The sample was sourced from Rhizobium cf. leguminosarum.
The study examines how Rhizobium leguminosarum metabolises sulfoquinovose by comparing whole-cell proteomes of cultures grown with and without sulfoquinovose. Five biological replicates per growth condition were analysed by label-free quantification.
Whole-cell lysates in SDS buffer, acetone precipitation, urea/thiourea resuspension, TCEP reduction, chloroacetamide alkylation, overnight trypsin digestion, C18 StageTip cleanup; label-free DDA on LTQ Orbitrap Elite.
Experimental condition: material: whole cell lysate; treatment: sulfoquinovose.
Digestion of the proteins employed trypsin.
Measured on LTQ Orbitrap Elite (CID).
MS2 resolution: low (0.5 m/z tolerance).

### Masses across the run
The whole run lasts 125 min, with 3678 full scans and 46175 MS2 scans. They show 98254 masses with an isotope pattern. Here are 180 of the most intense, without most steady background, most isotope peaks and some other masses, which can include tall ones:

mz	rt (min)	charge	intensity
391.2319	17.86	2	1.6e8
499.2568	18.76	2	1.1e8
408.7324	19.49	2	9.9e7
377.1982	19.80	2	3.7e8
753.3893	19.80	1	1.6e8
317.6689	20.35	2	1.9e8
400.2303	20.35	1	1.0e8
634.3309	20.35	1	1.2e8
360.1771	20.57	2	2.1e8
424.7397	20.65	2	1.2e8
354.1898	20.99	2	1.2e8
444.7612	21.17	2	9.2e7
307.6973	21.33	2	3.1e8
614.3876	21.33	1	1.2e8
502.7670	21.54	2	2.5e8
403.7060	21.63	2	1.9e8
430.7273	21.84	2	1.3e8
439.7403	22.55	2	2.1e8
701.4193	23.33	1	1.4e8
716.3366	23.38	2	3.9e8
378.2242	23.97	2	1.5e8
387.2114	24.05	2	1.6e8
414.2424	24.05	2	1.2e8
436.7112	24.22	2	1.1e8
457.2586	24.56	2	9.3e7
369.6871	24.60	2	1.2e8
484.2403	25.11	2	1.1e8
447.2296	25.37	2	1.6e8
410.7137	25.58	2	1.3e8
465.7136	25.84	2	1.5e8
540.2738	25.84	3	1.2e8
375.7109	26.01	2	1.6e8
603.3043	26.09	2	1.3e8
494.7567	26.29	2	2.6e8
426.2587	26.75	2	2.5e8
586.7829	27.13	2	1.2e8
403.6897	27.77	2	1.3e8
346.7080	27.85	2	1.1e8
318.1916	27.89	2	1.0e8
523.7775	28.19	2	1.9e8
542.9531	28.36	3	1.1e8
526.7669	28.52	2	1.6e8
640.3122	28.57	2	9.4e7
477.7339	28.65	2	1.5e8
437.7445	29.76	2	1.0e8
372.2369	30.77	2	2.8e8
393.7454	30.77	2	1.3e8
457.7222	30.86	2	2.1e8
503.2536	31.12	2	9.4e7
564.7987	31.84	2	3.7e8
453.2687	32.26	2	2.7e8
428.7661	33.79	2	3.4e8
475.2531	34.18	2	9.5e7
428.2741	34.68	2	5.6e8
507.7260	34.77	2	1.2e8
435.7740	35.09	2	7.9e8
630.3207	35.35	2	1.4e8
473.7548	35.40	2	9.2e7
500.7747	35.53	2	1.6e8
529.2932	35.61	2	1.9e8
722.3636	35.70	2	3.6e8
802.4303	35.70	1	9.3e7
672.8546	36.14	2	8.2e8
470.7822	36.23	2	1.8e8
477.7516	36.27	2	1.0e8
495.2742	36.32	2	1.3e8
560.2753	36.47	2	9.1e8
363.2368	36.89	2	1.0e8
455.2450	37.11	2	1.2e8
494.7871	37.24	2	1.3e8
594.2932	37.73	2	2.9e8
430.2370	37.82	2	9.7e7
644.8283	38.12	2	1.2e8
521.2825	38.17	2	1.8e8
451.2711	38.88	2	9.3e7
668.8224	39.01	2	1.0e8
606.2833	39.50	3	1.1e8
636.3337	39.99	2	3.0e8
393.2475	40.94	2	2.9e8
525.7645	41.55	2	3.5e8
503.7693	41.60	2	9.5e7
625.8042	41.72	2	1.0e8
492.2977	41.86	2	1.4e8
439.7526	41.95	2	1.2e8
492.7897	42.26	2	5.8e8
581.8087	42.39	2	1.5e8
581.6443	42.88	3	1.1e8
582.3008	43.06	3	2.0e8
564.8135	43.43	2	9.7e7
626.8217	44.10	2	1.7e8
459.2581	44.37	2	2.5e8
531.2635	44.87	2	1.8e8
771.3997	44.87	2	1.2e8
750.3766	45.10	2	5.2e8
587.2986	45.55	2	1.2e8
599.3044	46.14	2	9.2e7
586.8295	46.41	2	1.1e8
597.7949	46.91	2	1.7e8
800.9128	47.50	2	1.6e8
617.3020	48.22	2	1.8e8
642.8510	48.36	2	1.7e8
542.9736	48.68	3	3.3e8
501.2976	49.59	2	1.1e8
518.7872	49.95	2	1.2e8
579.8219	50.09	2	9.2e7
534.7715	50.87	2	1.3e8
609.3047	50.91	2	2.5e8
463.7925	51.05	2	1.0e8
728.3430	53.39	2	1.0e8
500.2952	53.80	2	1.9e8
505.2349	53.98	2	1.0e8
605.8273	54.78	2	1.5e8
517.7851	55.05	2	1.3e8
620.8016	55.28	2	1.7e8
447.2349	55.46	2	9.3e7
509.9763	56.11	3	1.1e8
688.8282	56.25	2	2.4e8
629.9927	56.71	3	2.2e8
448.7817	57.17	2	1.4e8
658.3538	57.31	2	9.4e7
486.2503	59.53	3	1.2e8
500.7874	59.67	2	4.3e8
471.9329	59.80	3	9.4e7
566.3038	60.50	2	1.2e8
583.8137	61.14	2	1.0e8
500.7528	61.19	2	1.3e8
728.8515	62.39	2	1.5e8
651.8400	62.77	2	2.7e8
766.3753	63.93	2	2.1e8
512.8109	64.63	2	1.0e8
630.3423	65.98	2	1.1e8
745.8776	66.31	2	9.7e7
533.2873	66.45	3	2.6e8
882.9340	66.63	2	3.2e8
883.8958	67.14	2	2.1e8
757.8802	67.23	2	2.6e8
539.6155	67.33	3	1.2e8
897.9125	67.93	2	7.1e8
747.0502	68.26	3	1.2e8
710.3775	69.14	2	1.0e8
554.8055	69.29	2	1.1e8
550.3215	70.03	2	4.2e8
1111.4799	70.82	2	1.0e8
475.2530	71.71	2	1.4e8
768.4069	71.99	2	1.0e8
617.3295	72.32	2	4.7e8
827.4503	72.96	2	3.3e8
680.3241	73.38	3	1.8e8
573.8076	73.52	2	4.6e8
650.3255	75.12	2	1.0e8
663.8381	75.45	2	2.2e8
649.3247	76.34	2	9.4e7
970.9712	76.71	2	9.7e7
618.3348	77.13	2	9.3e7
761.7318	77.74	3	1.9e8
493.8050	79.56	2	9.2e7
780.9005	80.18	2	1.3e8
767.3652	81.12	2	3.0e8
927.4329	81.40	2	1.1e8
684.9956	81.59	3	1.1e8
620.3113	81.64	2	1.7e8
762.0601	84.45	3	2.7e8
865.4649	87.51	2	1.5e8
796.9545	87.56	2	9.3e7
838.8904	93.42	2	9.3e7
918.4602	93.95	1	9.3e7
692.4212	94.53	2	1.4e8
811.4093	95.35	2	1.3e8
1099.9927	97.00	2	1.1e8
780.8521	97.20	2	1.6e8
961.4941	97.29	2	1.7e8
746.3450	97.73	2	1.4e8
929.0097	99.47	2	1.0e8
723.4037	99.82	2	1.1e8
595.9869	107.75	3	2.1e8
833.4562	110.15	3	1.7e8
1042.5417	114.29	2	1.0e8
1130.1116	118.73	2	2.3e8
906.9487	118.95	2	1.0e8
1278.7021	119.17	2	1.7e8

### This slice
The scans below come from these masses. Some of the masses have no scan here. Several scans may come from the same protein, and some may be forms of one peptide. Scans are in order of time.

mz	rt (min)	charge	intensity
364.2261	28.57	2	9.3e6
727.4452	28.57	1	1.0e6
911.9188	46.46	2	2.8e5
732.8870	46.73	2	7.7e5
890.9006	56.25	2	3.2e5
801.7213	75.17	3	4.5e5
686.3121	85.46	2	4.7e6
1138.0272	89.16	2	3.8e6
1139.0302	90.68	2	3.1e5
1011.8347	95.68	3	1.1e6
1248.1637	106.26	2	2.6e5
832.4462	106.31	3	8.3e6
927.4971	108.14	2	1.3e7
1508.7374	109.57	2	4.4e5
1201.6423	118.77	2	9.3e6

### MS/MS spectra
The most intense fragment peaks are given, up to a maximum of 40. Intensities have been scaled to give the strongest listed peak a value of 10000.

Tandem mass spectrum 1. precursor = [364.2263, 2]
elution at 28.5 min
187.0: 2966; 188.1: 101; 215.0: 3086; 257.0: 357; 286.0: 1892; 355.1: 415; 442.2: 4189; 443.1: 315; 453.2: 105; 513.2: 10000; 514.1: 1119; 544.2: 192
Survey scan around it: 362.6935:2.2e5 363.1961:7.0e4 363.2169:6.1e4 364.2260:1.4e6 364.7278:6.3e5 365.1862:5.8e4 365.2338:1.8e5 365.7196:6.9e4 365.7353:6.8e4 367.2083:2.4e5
Proposed peptide: TLAPGLR, 90%
Assignments:
m/z 187.0: a2
m/z 215.0: b2
m/z 257.0: y5²⁺
m/z 286.0: b3
m/z 442.2: y4
m/z 443.1: y4 isotope
m/z 513.2: y5
m/z 514.1: y5 isotope

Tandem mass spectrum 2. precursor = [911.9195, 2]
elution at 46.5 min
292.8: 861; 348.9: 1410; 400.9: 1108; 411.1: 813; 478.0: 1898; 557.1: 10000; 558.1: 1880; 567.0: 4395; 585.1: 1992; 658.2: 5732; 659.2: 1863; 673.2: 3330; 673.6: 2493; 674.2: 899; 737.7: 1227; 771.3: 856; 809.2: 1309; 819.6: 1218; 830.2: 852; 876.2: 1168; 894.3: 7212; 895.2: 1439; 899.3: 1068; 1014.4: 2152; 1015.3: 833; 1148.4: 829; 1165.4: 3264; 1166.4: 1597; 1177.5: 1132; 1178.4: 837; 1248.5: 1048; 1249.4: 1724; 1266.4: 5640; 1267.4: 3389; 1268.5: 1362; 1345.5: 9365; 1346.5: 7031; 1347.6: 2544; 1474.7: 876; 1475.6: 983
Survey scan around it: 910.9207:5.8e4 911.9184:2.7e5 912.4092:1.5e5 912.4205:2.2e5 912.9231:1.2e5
Proposed peptide: NAYEPAYDQLTPNGNR, 99%
Assignments:
m/z 478.0: b4
m/z 557.1: y5
m/z 658.2: y6
m/z 659.2: y6 isotope
m/z 673.2: y12²⁺
m/z 737.7: y13²⁺
m/z 771.3: y7
m/z 809.2: b7
m/z 819.6: y14²⁺
m/z 899.3: y8
m/z 1014.4: y9
m/z 1015.3: y9 isotope
m/z 1148.4: b10-NH3
m/z 1165.4: b10
m/z 1166.4: b10 isotope
m/z 1177.5: y10
m/z 1178.4: y10 isotope
m/z 1248.5: y11
m/z 1249.4: b11-NH3
m/z 1266.4: b11
m/z 1267.4: b11 isotope
m/z 1345.5: y12
m/z 1346.5: y12 isotope
m/z 1474.7: y13
m/z 1475.6: y13 isotope

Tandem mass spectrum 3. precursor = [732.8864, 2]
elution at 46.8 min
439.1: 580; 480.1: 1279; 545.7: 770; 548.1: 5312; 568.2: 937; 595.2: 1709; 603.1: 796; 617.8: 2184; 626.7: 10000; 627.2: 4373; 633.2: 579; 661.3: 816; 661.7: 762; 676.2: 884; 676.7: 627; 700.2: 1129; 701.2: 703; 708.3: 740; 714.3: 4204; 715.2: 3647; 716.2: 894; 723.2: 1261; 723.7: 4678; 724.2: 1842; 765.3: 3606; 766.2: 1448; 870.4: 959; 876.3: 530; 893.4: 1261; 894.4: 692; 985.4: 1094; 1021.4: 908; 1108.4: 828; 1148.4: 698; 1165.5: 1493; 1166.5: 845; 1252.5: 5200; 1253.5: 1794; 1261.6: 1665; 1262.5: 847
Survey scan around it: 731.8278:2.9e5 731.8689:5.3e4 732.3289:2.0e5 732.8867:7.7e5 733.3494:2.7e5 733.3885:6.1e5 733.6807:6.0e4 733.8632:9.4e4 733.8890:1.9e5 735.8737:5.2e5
Proposed peptide: IVSGSQQGLDYLGK, 99%
Assignments:
m/z 480.1: y4
m/z 545.7: y10-H2O²⁺
m/z 595.2: y5
m/z 617.8: y12-H2O²⁺
m/z 626.7: y12²⁺
m/z 676.2: y13²⁺
m/z 700.2: b7
m/z 708.3: y6
m/z 723.7: precursor-H2O²⁺
m/z 765.3: y7
m/z 766.2: y7 isotope
m/z 870.4: b9
m/z 876.3: y8-NH3
m/z 893.4: y8
m/z 894.4: y8 isotope
m/z 985.4: b10
m/z 1021.4: y9
m/z 1108.4: y10
m/z 1165.5: y11
m/z 1166.5: y11 isotope
m/z 1252.5: y12
m/z 1253.5: y12 isotope
m/z 1261.6: b12
m/z 1262.5: b12 isotope

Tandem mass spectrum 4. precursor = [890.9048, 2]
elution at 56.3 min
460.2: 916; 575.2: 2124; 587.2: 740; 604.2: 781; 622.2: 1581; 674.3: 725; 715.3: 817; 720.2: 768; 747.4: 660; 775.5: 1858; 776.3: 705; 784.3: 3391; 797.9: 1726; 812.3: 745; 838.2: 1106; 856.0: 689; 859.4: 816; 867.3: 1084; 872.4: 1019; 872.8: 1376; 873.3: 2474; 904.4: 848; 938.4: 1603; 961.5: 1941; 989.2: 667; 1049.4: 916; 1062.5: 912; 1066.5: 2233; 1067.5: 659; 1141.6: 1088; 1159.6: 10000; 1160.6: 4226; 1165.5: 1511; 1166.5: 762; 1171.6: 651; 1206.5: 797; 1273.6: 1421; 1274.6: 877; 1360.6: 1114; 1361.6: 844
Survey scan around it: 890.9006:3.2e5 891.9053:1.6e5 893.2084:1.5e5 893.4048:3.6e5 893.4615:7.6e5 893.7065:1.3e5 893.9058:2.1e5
Proposed peptide: SADFSNPTGETVDLDGR, 99%
Assignments:
m/z 460.2: y4
m/z 575.2: y5
m/z 604.2: b6-H2O
m/z 622.2: b6
m/z 674.3: y6
m/z 775.5: y7
m/z 776.3: y7 isotope
m/z 859.4: b9-H2O
m/z 904.4: y8
m/z 961.5: y9
m/z 989.2: b10-NH3
m/z 1062.5: y10
m/z 1159.6: y11
m/z 1160.6: y11 isotope
m/z 1206.5: b12
m/z 1273.6: y12
m/z 1274.6: y12 isotope
m/z 1360.6: y13
m/z 1361.6: y13 isotope

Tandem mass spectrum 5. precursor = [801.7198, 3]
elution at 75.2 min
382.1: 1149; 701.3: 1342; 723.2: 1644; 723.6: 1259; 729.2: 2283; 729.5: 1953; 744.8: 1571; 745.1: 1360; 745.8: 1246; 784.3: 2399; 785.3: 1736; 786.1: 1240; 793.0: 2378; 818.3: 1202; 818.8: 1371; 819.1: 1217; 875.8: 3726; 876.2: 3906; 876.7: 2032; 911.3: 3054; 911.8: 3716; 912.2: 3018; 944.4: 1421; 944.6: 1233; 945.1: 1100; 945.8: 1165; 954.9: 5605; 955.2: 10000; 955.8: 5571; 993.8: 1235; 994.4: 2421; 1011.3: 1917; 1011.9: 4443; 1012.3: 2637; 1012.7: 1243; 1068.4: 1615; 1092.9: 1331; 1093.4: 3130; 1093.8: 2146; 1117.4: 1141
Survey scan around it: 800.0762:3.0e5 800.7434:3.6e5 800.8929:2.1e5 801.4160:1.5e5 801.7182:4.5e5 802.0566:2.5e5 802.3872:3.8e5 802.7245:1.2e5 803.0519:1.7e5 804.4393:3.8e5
Proposed peptide: FAYLSADFSNPTGETVDLDGRK, 90%
Assignments:
m/z 382.1: b3
m/z 701.3: y13²⁺
m/z 729.2: y20³⁺
m/z 744.8: y14²⁺
m/z 818.8: y15²⁺
m/z 876.2: y16²⁺
m/z 911.8: y17²⁺
m/z 955.2: y18²⁺
m/z 1011.9: y19²⁺
m/z 1093.4: y20²⁺

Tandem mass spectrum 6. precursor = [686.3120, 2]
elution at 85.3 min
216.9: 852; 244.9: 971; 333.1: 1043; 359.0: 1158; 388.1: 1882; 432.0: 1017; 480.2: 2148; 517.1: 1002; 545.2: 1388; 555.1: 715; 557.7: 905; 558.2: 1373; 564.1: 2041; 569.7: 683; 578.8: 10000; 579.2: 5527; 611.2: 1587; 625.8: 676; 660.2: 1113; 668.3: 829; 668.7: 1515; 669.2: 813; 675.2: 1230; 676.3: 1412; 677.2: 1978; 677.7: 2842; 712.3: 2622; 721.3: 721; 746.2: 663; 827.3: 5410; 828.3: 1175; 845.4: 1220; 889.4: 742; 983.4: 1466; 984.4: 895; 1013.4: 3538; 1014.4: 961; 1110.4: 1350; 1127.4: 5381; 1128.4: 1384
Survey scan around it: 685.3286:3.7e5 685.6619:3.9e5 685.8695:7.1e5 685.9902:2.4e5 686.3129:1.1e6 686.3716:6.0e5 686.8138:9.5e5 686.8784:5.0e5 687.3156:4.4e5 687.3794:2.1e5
Proposed peptide: MLNWDTMFASR, 99%
Assignments:
m/z 216.9: a2
m/z 244.9: b2
m/z 333.1: y3
m/z 359.0: b3
m/z 480.2: y4
m/z 517.1: a4
m/z 545.2: b4
m/z 555.1: y9-H2O²⁺
m/z 564.1: y9²⁺
m/z 611.2: y5
m/z 660.2: b5
m/z 677.2: precursor-H2O²⁺
m/z 712.3: y6
m/z 827.3: y7
m/z 828.3: y7 isotope
m/z 1013.4: y8
m/z 1014.4: y8 isotope
m/z 1110.4: b9
m/z 1127.4: y9
m/z 1128.4: y9 isotope

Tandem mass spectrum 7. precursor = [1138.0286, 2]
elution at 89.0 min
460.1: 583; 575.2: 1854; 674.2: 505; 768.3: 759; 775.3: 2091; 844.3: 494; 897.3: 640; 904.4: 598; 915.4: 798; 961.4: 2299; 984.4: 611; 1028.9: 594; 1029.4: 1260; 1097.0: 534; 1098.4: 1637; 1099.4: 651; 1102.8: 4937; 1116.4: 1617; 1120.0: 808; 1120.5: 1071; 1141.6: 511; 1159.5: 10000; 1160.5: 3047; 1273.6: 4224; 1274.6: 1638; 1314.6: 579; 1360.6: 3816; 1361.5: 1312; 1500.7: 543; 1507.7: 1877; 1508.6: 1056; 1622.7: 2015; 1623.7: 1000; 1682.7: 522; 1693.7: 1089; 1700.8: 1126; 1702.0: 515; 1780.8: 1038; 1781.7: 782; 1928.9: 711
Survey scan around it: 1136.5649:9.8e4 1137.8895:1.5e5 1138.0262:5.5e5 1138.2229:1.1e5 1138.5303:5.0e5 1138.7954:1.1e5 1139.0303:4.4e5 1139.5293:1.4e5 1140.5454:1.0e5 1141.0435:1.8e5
Against scan 4, the neutral mass is about 494.25 Da heavier. Recurring here: scan 4's y5, y6, y7, y8, y9, y11, y12 and y13. Moved by the same mass: that scan's b6 to 1116.4 (b10 here), b12 to 1700.8 (b16 here).
Proposed peptide: FAYLSADFSNPTGETVDLDGR, 99%
Assignments:
m/z 460.1: y4
m/z 575.2: y5
m/z 674.2: y6
m/z 768.3: b7
m/z 775.3: y7
m/z 897.3: b8-H2O
m/z 904.4: y8
m/z 915.4: b8
m/z 961.4: y9
m/z 984.4: b9-H2O
m/z 1029.4: y19²⁺
m/z 1098.4: b10-H2O
m/z 1116.4: b10
m/z 1141.6: y11-H2O
m/z 1159.5: y11
m/z 1160.5: y11 isotope
m/z 1273.6: y12
m/z 1274.6: y12 isotope
m/z 1314.6: b12
m/z 1360.6: y13
m/z 1361.5: y13 isotope
m/z 1500.7: b14
m/z 1507.7: y14
m/z 1508.6: y14 isotope
m/z 1622.7: y15
m/z 1623.7: y15 isotope
m/z 1682.7: b16-H2O
m/z 1693.7: y16
m/z 1700.8: b16
m/z 1780.8: y17
m/z 1781.7: y17 isotope
m/z 1928.9: b18

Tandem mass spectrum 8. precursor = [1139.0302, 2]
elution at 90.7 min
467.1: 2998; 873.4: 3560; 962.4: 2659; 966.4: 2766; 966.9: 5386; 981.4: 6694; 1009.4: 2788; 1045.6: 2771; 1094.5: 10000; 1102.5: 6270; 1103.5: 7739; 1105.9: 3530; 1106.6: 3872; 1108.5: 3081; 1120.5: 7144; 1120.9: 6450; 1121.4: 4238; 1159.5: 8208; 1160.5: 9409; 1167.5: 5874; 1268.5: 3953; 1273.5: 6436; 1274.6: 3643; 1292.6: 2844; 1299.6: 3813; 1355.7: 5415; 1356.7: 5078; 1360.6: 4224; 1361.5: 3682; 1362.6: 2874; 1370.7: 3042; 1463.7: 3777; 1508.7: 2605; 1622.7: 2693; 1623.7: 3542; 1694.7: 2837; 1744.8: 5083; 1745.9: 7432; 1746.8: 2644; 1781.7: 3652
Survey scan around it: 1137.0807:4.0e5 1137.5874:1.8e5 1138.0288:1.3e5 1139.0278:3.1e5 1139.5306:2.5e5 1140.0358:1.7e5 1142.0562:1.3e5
Proposed peptide: FAYLSADFSN[Deamidated]PTGETVDLDGR via the M+1 peak, 80%; alternatively FAYLSADFSNPTGETVDLDGR via the M+2 peak, 10%
Assignments, assuming the first:
m/z 467.1: a4
m/z 1045.6: y10-NH3
m/z 1159.5: y11
m/z 1274.6: y12
m/z 1508.7: y14
m/z 1623.7: y15
m/z 1694.7: y16
m/z 1781.7: y17

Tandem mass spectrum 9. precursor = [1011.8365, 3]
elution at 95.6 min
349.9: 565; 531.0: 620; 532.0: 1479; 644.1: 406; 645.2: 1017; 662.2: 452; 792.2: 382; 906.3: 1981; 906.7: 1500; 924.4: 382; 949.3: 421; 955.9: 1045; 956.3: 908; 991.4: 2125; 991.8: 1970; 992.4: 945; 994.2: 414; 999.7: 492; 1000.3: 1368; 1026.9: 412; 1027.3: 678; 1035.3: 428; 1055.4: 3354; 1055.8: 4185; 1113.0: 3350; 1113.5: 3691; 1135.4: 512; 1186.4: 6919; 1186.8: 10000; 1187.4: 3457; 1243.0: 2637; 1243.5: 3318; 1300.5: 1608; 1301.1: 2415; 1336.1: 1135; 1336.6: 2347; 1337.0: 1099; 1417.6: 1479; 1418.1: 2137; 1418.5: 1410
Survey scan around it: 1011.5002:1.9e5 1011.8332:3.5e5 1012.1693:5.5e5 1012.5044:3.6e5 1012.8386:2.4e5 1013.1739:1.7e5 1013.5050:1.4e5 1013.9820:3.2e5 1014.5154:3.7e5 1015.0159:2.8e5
Proposed peptide: QAYADIFDGAAVNSALQYSVSEGYKPLR, 99%
Assignments:
m/z 645.2: b6-NH3
m/z 662.2: b6
m/z 906.7: y16²⁺
m/z 924.4: b8
m/z 949.3: y8
m/z 955.9: y17²⁺
m/z 991.4: y18²⁺
m/z 1027.3: y19²⁺
m/z 1055.8: y20²⁺
m/z 1113.5: y21²⁺
m/z 1135.4: y10
m/z 1186.8: y22²⁺
m/z 1243.5: y23²⁺
m/z 1301.1: y24²⁺
m/z 1336.1: y25²⁺
m/z 1336.6: b13
m/z 1418.1: y26²⁺

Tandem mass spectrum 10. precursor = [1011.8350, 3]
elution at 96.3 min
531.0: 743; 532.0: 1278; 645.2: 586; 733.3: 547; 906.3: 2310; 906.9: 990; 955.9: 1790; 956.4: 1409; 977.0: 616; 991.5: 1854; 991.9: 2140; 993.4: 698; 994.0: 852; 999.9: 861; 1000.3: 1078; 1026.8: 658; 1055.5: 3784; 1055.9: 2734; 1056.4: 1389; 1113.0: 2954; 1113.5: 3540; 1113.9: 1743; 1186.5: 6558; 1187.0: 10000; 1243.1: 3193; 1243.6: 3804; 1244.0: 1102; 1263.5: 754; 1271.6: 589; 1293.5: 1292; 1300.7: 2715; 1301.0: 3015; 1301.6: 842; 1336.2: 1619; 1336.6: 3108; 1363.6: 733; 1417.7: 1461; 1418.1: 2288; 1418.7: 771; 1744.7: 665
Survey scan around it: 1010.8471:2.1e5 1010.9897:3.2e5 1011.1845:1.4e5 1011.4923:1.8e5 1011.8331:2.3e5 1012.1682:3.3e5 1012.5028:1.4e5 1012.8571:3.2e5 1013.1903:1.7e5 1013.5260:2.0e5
Same precursor as scan 9. Shared peaks include scan 9's y19²⁺, y20²⁺, y21²⁺, y22²⁺, y23²⁺, y24²⁺, y25²⁺ and y26²⁺.
Proposed peptide: QAYADIFDGAAVNSALQYSVSEGYKPLR, 90%
Assignments:
m/z 531.0: b5-H2O
m/z 645.2: b6-NH3
m/z 733.3: y6
m/z 906.9: y16²⁺
m/z 955.9: y17²⁺
m/z 991.9: y18²⁺
m/z 993.4: b19²⁺
m/z 1026.8: y19²⁺
m/z 1055.5: y20²⁺
m/z 1113.5: y21²⁺
m/z 1187.0: y22²⁺
m/z 1243.6: y23²⁺
m/z 1301.0: y24²⁺
m/z 1336.2: y25²⁺
m/z 1336.6: b13
m/z 1418.1: y26²⁺

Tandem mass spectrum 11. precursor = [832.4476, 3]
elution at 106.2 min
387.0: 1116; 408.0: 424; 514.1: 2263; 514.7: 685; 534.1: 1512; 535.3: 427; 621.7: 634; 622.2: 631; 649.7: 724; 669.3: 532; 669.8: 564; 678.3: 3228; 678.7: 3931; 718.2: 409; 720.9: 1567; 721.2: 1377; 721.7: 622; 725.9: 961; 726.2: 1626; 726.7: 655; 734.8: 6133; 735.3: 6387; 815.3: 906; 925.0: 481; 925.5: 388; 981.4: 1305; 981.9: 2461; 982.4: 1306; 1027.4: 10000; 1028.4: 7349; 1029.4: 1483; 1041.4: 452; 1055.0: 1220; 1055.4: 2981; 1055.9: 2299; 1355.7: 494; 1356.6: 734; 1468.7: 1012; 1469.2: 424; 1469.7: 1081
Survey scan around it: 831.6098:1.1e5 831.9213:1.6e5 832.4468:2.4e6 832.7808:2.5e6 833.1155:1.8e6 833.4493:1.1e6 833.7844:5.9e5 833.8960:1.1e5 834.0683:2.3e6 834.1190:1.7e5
Proposed peptide: LLDRPDIISFAGGIPDPALFPDR, 90%
Assignments:
m/z 387.0: y3
m/z 408.0: y7²⁺
m/z 514.1: y9²⁺
m/z 534.1: y4
m/z 535.3: y4 isotope
m/z 649.7: b12²⁺
m/z 669.3: b13-H2O²⁺
m/z 678.7: b13²⁺
m/z 718.2: y6
m/z 725.9: b14-H2O²⁺
m/z 735.3: b14²⁺
m/z 815.3: y7
m/z 925.0: b18²⁺
m/z 981.9: b19²⁺
m/z 1027.4: y9
m/z 1028.4: y9 isotope
m/z 1055.4: b20²⁺
m/z 1355.7: b13
m/z 1468.7: b14

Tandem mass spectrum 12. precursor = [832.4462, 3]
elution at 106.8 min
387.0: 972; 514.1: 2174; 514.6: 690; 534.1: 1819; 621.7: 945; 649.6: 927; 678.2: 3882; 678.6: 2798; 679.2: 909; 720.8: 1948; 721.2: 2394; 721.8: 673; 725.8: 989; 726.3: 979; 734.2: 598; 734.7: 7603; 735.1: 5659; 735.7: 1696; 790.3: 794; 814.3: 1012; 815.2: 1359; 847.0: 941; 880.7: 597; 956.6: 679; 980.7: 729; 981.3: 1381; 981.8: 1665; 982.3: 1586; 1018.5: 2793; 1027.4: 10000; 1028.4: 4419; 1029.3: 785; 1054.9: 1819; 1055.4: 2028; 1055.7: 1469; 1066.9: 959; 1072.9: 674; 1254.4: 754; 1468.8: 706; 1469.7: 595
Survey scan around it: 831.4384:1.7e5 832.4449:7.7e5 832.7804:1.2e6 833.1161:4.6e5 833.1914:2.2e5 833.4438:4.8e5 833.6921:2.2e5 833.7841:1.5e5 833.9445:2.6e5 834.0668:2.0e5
Same precursor as scan 11. The peaks in common include that scan's b14, b19²⁺, b20²⁺, y3, y4, y7, y9 and y9²⁺.
Proposed peptide: LLDRPDIISFAGGIPDPALFPDR, 90%
Assignments:
m/z 387.0: y3
m/z 514.1: y9²⁺
m/z 534.1: y4
m/z 621.7: b11²⁺
m/z 649.6: b12²⁺
m/z 678.2: b13²⁺
m/z 725.8: b14-H2O²⁺
m/z 734.7: b14²⁺
m/z 815.2: y7
m/z 981.8: b19²⁺
m/z 1027.4: y9
m/z 1028.4: y9 isotope
m/z 1055.4: b20²⁺
m/z 1254.4: y12
m/z 1468.8: b14
m/z 1469.7: b14 isotope

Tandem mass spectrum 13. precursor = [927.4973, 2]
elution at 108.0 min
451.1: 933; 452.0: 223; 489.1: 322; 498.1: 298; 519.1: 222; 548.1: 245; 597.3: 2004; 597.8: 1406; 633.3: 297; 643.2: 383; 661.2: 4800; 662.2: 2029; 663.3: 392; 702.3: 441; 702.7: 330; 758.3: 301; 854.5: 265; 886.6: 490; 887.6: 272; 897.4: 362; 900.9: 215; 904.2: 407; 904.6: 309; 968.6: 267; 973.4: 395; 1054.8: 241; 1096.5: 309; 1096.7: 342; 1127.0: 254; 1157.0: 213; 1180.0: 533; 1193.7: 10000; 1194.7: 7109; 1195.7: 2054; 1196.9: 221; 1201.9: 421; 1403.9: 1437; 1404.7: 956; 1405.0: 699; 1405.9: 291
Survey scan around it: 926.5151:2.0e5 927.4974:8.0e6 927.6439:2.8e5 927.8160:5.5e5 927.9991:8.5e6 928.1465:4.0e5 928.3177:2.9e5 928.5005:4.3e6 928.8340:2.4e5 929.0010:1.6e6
Proposed peptide: YDGDPIPPILALEIAEK, 90%
Assignments:
m/z 451.1: b4
m/z 452.0: b4 isotope
m/z 548.1: b5
m/z 597.3: y11²⁺
m/z 633.3: a6
m/z 643.2: b6-H2O
m/z 661.2: b6
m/z 662.2: b6 isotope
m/z 702.3: y6
m/z 758.3: b7
m/z 886.6: y8
m/z 887.6: y8 isotope
m/z 968.6: b9
m/z 1096.7: y10
m/z 1193.7: y11
m/z 1194.7: y11 isotope
m/z 1403.9: y13
m/z 1404.7: y13 isotope

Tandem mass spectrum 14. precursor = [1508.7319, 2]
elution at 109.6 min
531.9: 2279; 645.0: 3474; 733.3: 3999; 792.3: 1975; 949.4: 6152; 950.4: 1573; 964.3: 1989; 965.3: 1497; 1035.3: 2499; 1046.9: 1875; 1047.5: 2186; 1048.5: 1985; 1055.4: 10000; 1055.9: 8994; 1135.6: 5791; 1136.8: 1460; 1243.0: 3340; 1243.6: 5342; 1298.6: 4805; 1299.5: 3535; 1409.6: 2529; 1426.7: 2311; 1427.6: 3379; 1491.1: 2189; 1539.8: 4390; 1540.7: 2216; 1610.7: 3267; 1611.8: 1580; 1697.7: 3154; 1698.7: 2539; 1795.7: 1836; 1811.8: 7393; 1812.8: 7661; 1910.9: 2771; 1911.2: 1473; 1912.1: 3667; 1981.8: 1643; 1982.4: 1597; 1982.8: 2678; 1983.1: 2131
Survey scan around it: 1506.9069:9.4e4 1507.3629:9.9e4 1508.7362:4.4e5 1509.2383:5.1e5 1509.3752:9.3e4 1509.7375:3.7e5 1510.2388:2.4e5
Against scan 10, this peptide measures about 17.03 Da lighter. The peaks in common include that scan's y6, y20²⁺ and y23²⁺.
Proposed peptide: [Gln->pyro-Glu]-QAYADIFDGAAVNSALQYSVSEGYKPLR, 99%
Assignments:
m/z 531.9: b5
m/z 645.0: b6
m/z 733.3: y6
m/z 792.3: b7
m/z 949.4: y8
m/z 950.4: y8 isotope
m/z 964.3: b9
m/z 965.3: b9 isotope
m/z 1035.3: b10
m/z 1055.4: y20²⁺
m/z 1135.6: y10
m/z 1243.6: y23²⁺
m/z 1298.6: y11
m/z 1299.5: y11 isotope
m/z 1409.6: y12-NH3
m/z 1426.7: y12
m/z 1539.8: y13
m/z 1540.7: y13 isotope
m/z 1610.7: y14
m/z 1611.8: y14 isotope
m/z 1697.7: y15
m/z 1698.7: y15 isotope
m/z 1811.8: y16
m/z 1812.8: y16 isotope
m/z 1910.9: y17
m/z 1981.8: y18

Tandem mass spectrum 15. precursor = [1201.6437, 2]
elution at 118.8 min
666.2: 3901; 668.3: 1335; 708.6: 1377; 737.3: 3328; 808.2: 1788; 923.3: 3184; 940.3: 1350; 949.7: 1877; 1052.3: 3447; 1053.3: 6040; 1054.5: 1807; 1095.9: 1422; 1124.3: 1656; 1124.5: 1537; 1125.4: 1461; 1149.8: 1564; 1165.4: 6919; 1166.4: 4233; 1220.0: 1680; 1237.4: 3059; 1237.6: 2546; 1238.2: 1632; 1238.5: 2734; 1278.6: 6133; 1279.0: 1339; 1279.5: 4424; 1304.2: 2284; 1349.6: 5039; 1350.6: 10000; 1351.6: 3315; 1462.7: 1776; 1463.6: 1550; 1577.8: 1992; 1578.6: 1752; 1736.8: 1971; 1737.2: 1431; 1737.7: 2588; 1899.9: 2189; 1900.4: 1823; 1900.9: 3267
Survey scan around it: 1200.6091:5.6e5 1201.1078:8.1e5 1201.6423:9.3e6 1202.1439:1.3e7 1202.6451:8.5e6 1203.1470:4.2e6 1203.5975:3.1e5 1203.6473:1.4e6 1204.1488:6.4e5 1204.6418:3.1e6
Proposed peptide: VLALAEDLDIALIEDAAYQSLR, 99%
Assignments:
m/z 666.2: y5
m/z 737.3: y6
m/z 808.2: y7
m/z 923.3: y8
m/z 940.3: b9
m/z 1052.3: y9
m/z 1053.3: b10
m/z 1095.9: y20²⁺
m/z 1124.3: b11
m/z 1165.4: y10
m/z 1166.4: y10 isotope
m/z 1237.4: b12
m/z 1278.6: y11
m/z 1349.6: y12
m/z 1350.6: b13
m/z 1351.6: b13 isotope
m/z 1462.7: y13
m/z 1463.6: y13 isotope
m/z 1577.8: y14
m/z 1736.8: b17
m/z 1899.9: b18

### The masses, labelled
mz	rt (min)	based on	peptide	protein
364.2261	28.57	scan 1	TLAPGLR	Aminotransferase class I/II-fold pyridoxal phosphate-dependent enzyme (A0A444HYS6)
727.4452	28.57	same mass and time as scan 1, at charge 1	TLAPGLR	Aminotransferase class I/II-fold pyridoxal phosphate-dependent enzyme (A0A444HYS6)
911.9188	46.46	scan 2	NAYEPAYDQLTPNGNR	Aminotransferase class I/II-fold pyridoxal phosphate-dependent enzyme (A0A444HYS6)
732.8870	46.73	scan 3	IVSGSQQGLDYLGK	Aminotransferase class I/II-fold pyridoxal phosphate-dependent enzyme (A0A444HYS6)
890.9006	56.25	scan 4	SADFSNPTGETVDLDGR	Aminotransferase class I/II-fold pyridoxal phosphate-dependent enzyme (A0A444HYS6)
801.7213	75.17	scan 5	FAYLSADFSNPTGETVDLDGRK	Aminotransferase class I/II-fold pyridoxal phosphate-dependent enzyme (A0A444HYS6)
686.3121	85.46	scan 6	MLNWDTMFASR	Aminotransferase class I/II-fold pyridoxal phosphate-dependent enzyme (A0A444HYS6)
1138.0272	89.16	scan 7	FAYLSADFSNPTGETVDLDGR	Aminotransferase class I/II-fold pyridoxal phosphate-dependent enzyme (A0A444HYS6)
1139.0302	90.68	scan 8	FAYLSADFSN[Deamidated]PTGETVDLDGR via the M+1 peak (uncertain)	Aminotransferase class I/II-fold pyridoxal phosphate-dependent enzyme (A0A444HYS6)
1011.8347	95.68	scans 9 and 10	QAYADIFDGAAVNSALQYSVSEGYKPLR	Aminotransferase class I/II-fold pyridoxal phosphate-dependent enzyme (A0A444HYS6)
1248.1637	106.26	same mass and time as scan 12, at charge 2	LLDRPDIISFAGGIPDPALFPDR	Aminotransferase class I/II-fold pyridoxal phosphate-dependent enzyme (A0A444HYS6)
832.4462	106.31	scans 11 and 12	LLDRPDIISFAGGIPDPALFPDR	Aminotransferase class I/II-fold pyridoxal phosphate-dependent enzyme (A0A444HYS6)
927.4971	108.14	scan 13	YDGDPIPPILALEIAEK	Aminotransferase class I/II-fold pyridoxal phosphate-dependent enzyme (A0A444HYS6)
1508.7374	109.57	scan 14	[Gln->pyro-Glu]-QAYADIFDGAAVNSALQYSVSEGYKPLR	Aminotransferase class I/II-fold pyridoxal phosphate-dependent enzyme (A0A444HYS6)
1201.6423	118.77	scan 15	VLALAEDLDIALIEDAAYQSLR	a variant or close relative of Aminotransferase class I/II-fold pyridoxal phosphate-dependent enzyme (A0A444HYS6)

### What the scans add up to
- Scans 1, 2, 3, 4, 5, 6, 7, 8, 9, 10, 11, 12, 13, 14 and 15: 11 peptides of Aminotransferase class I/II-fold pyridoxal phosphate-dependent enzyme (EHI47_16805, A0A444HYS6, Rhizobium leguminosarum) or of its close relatives.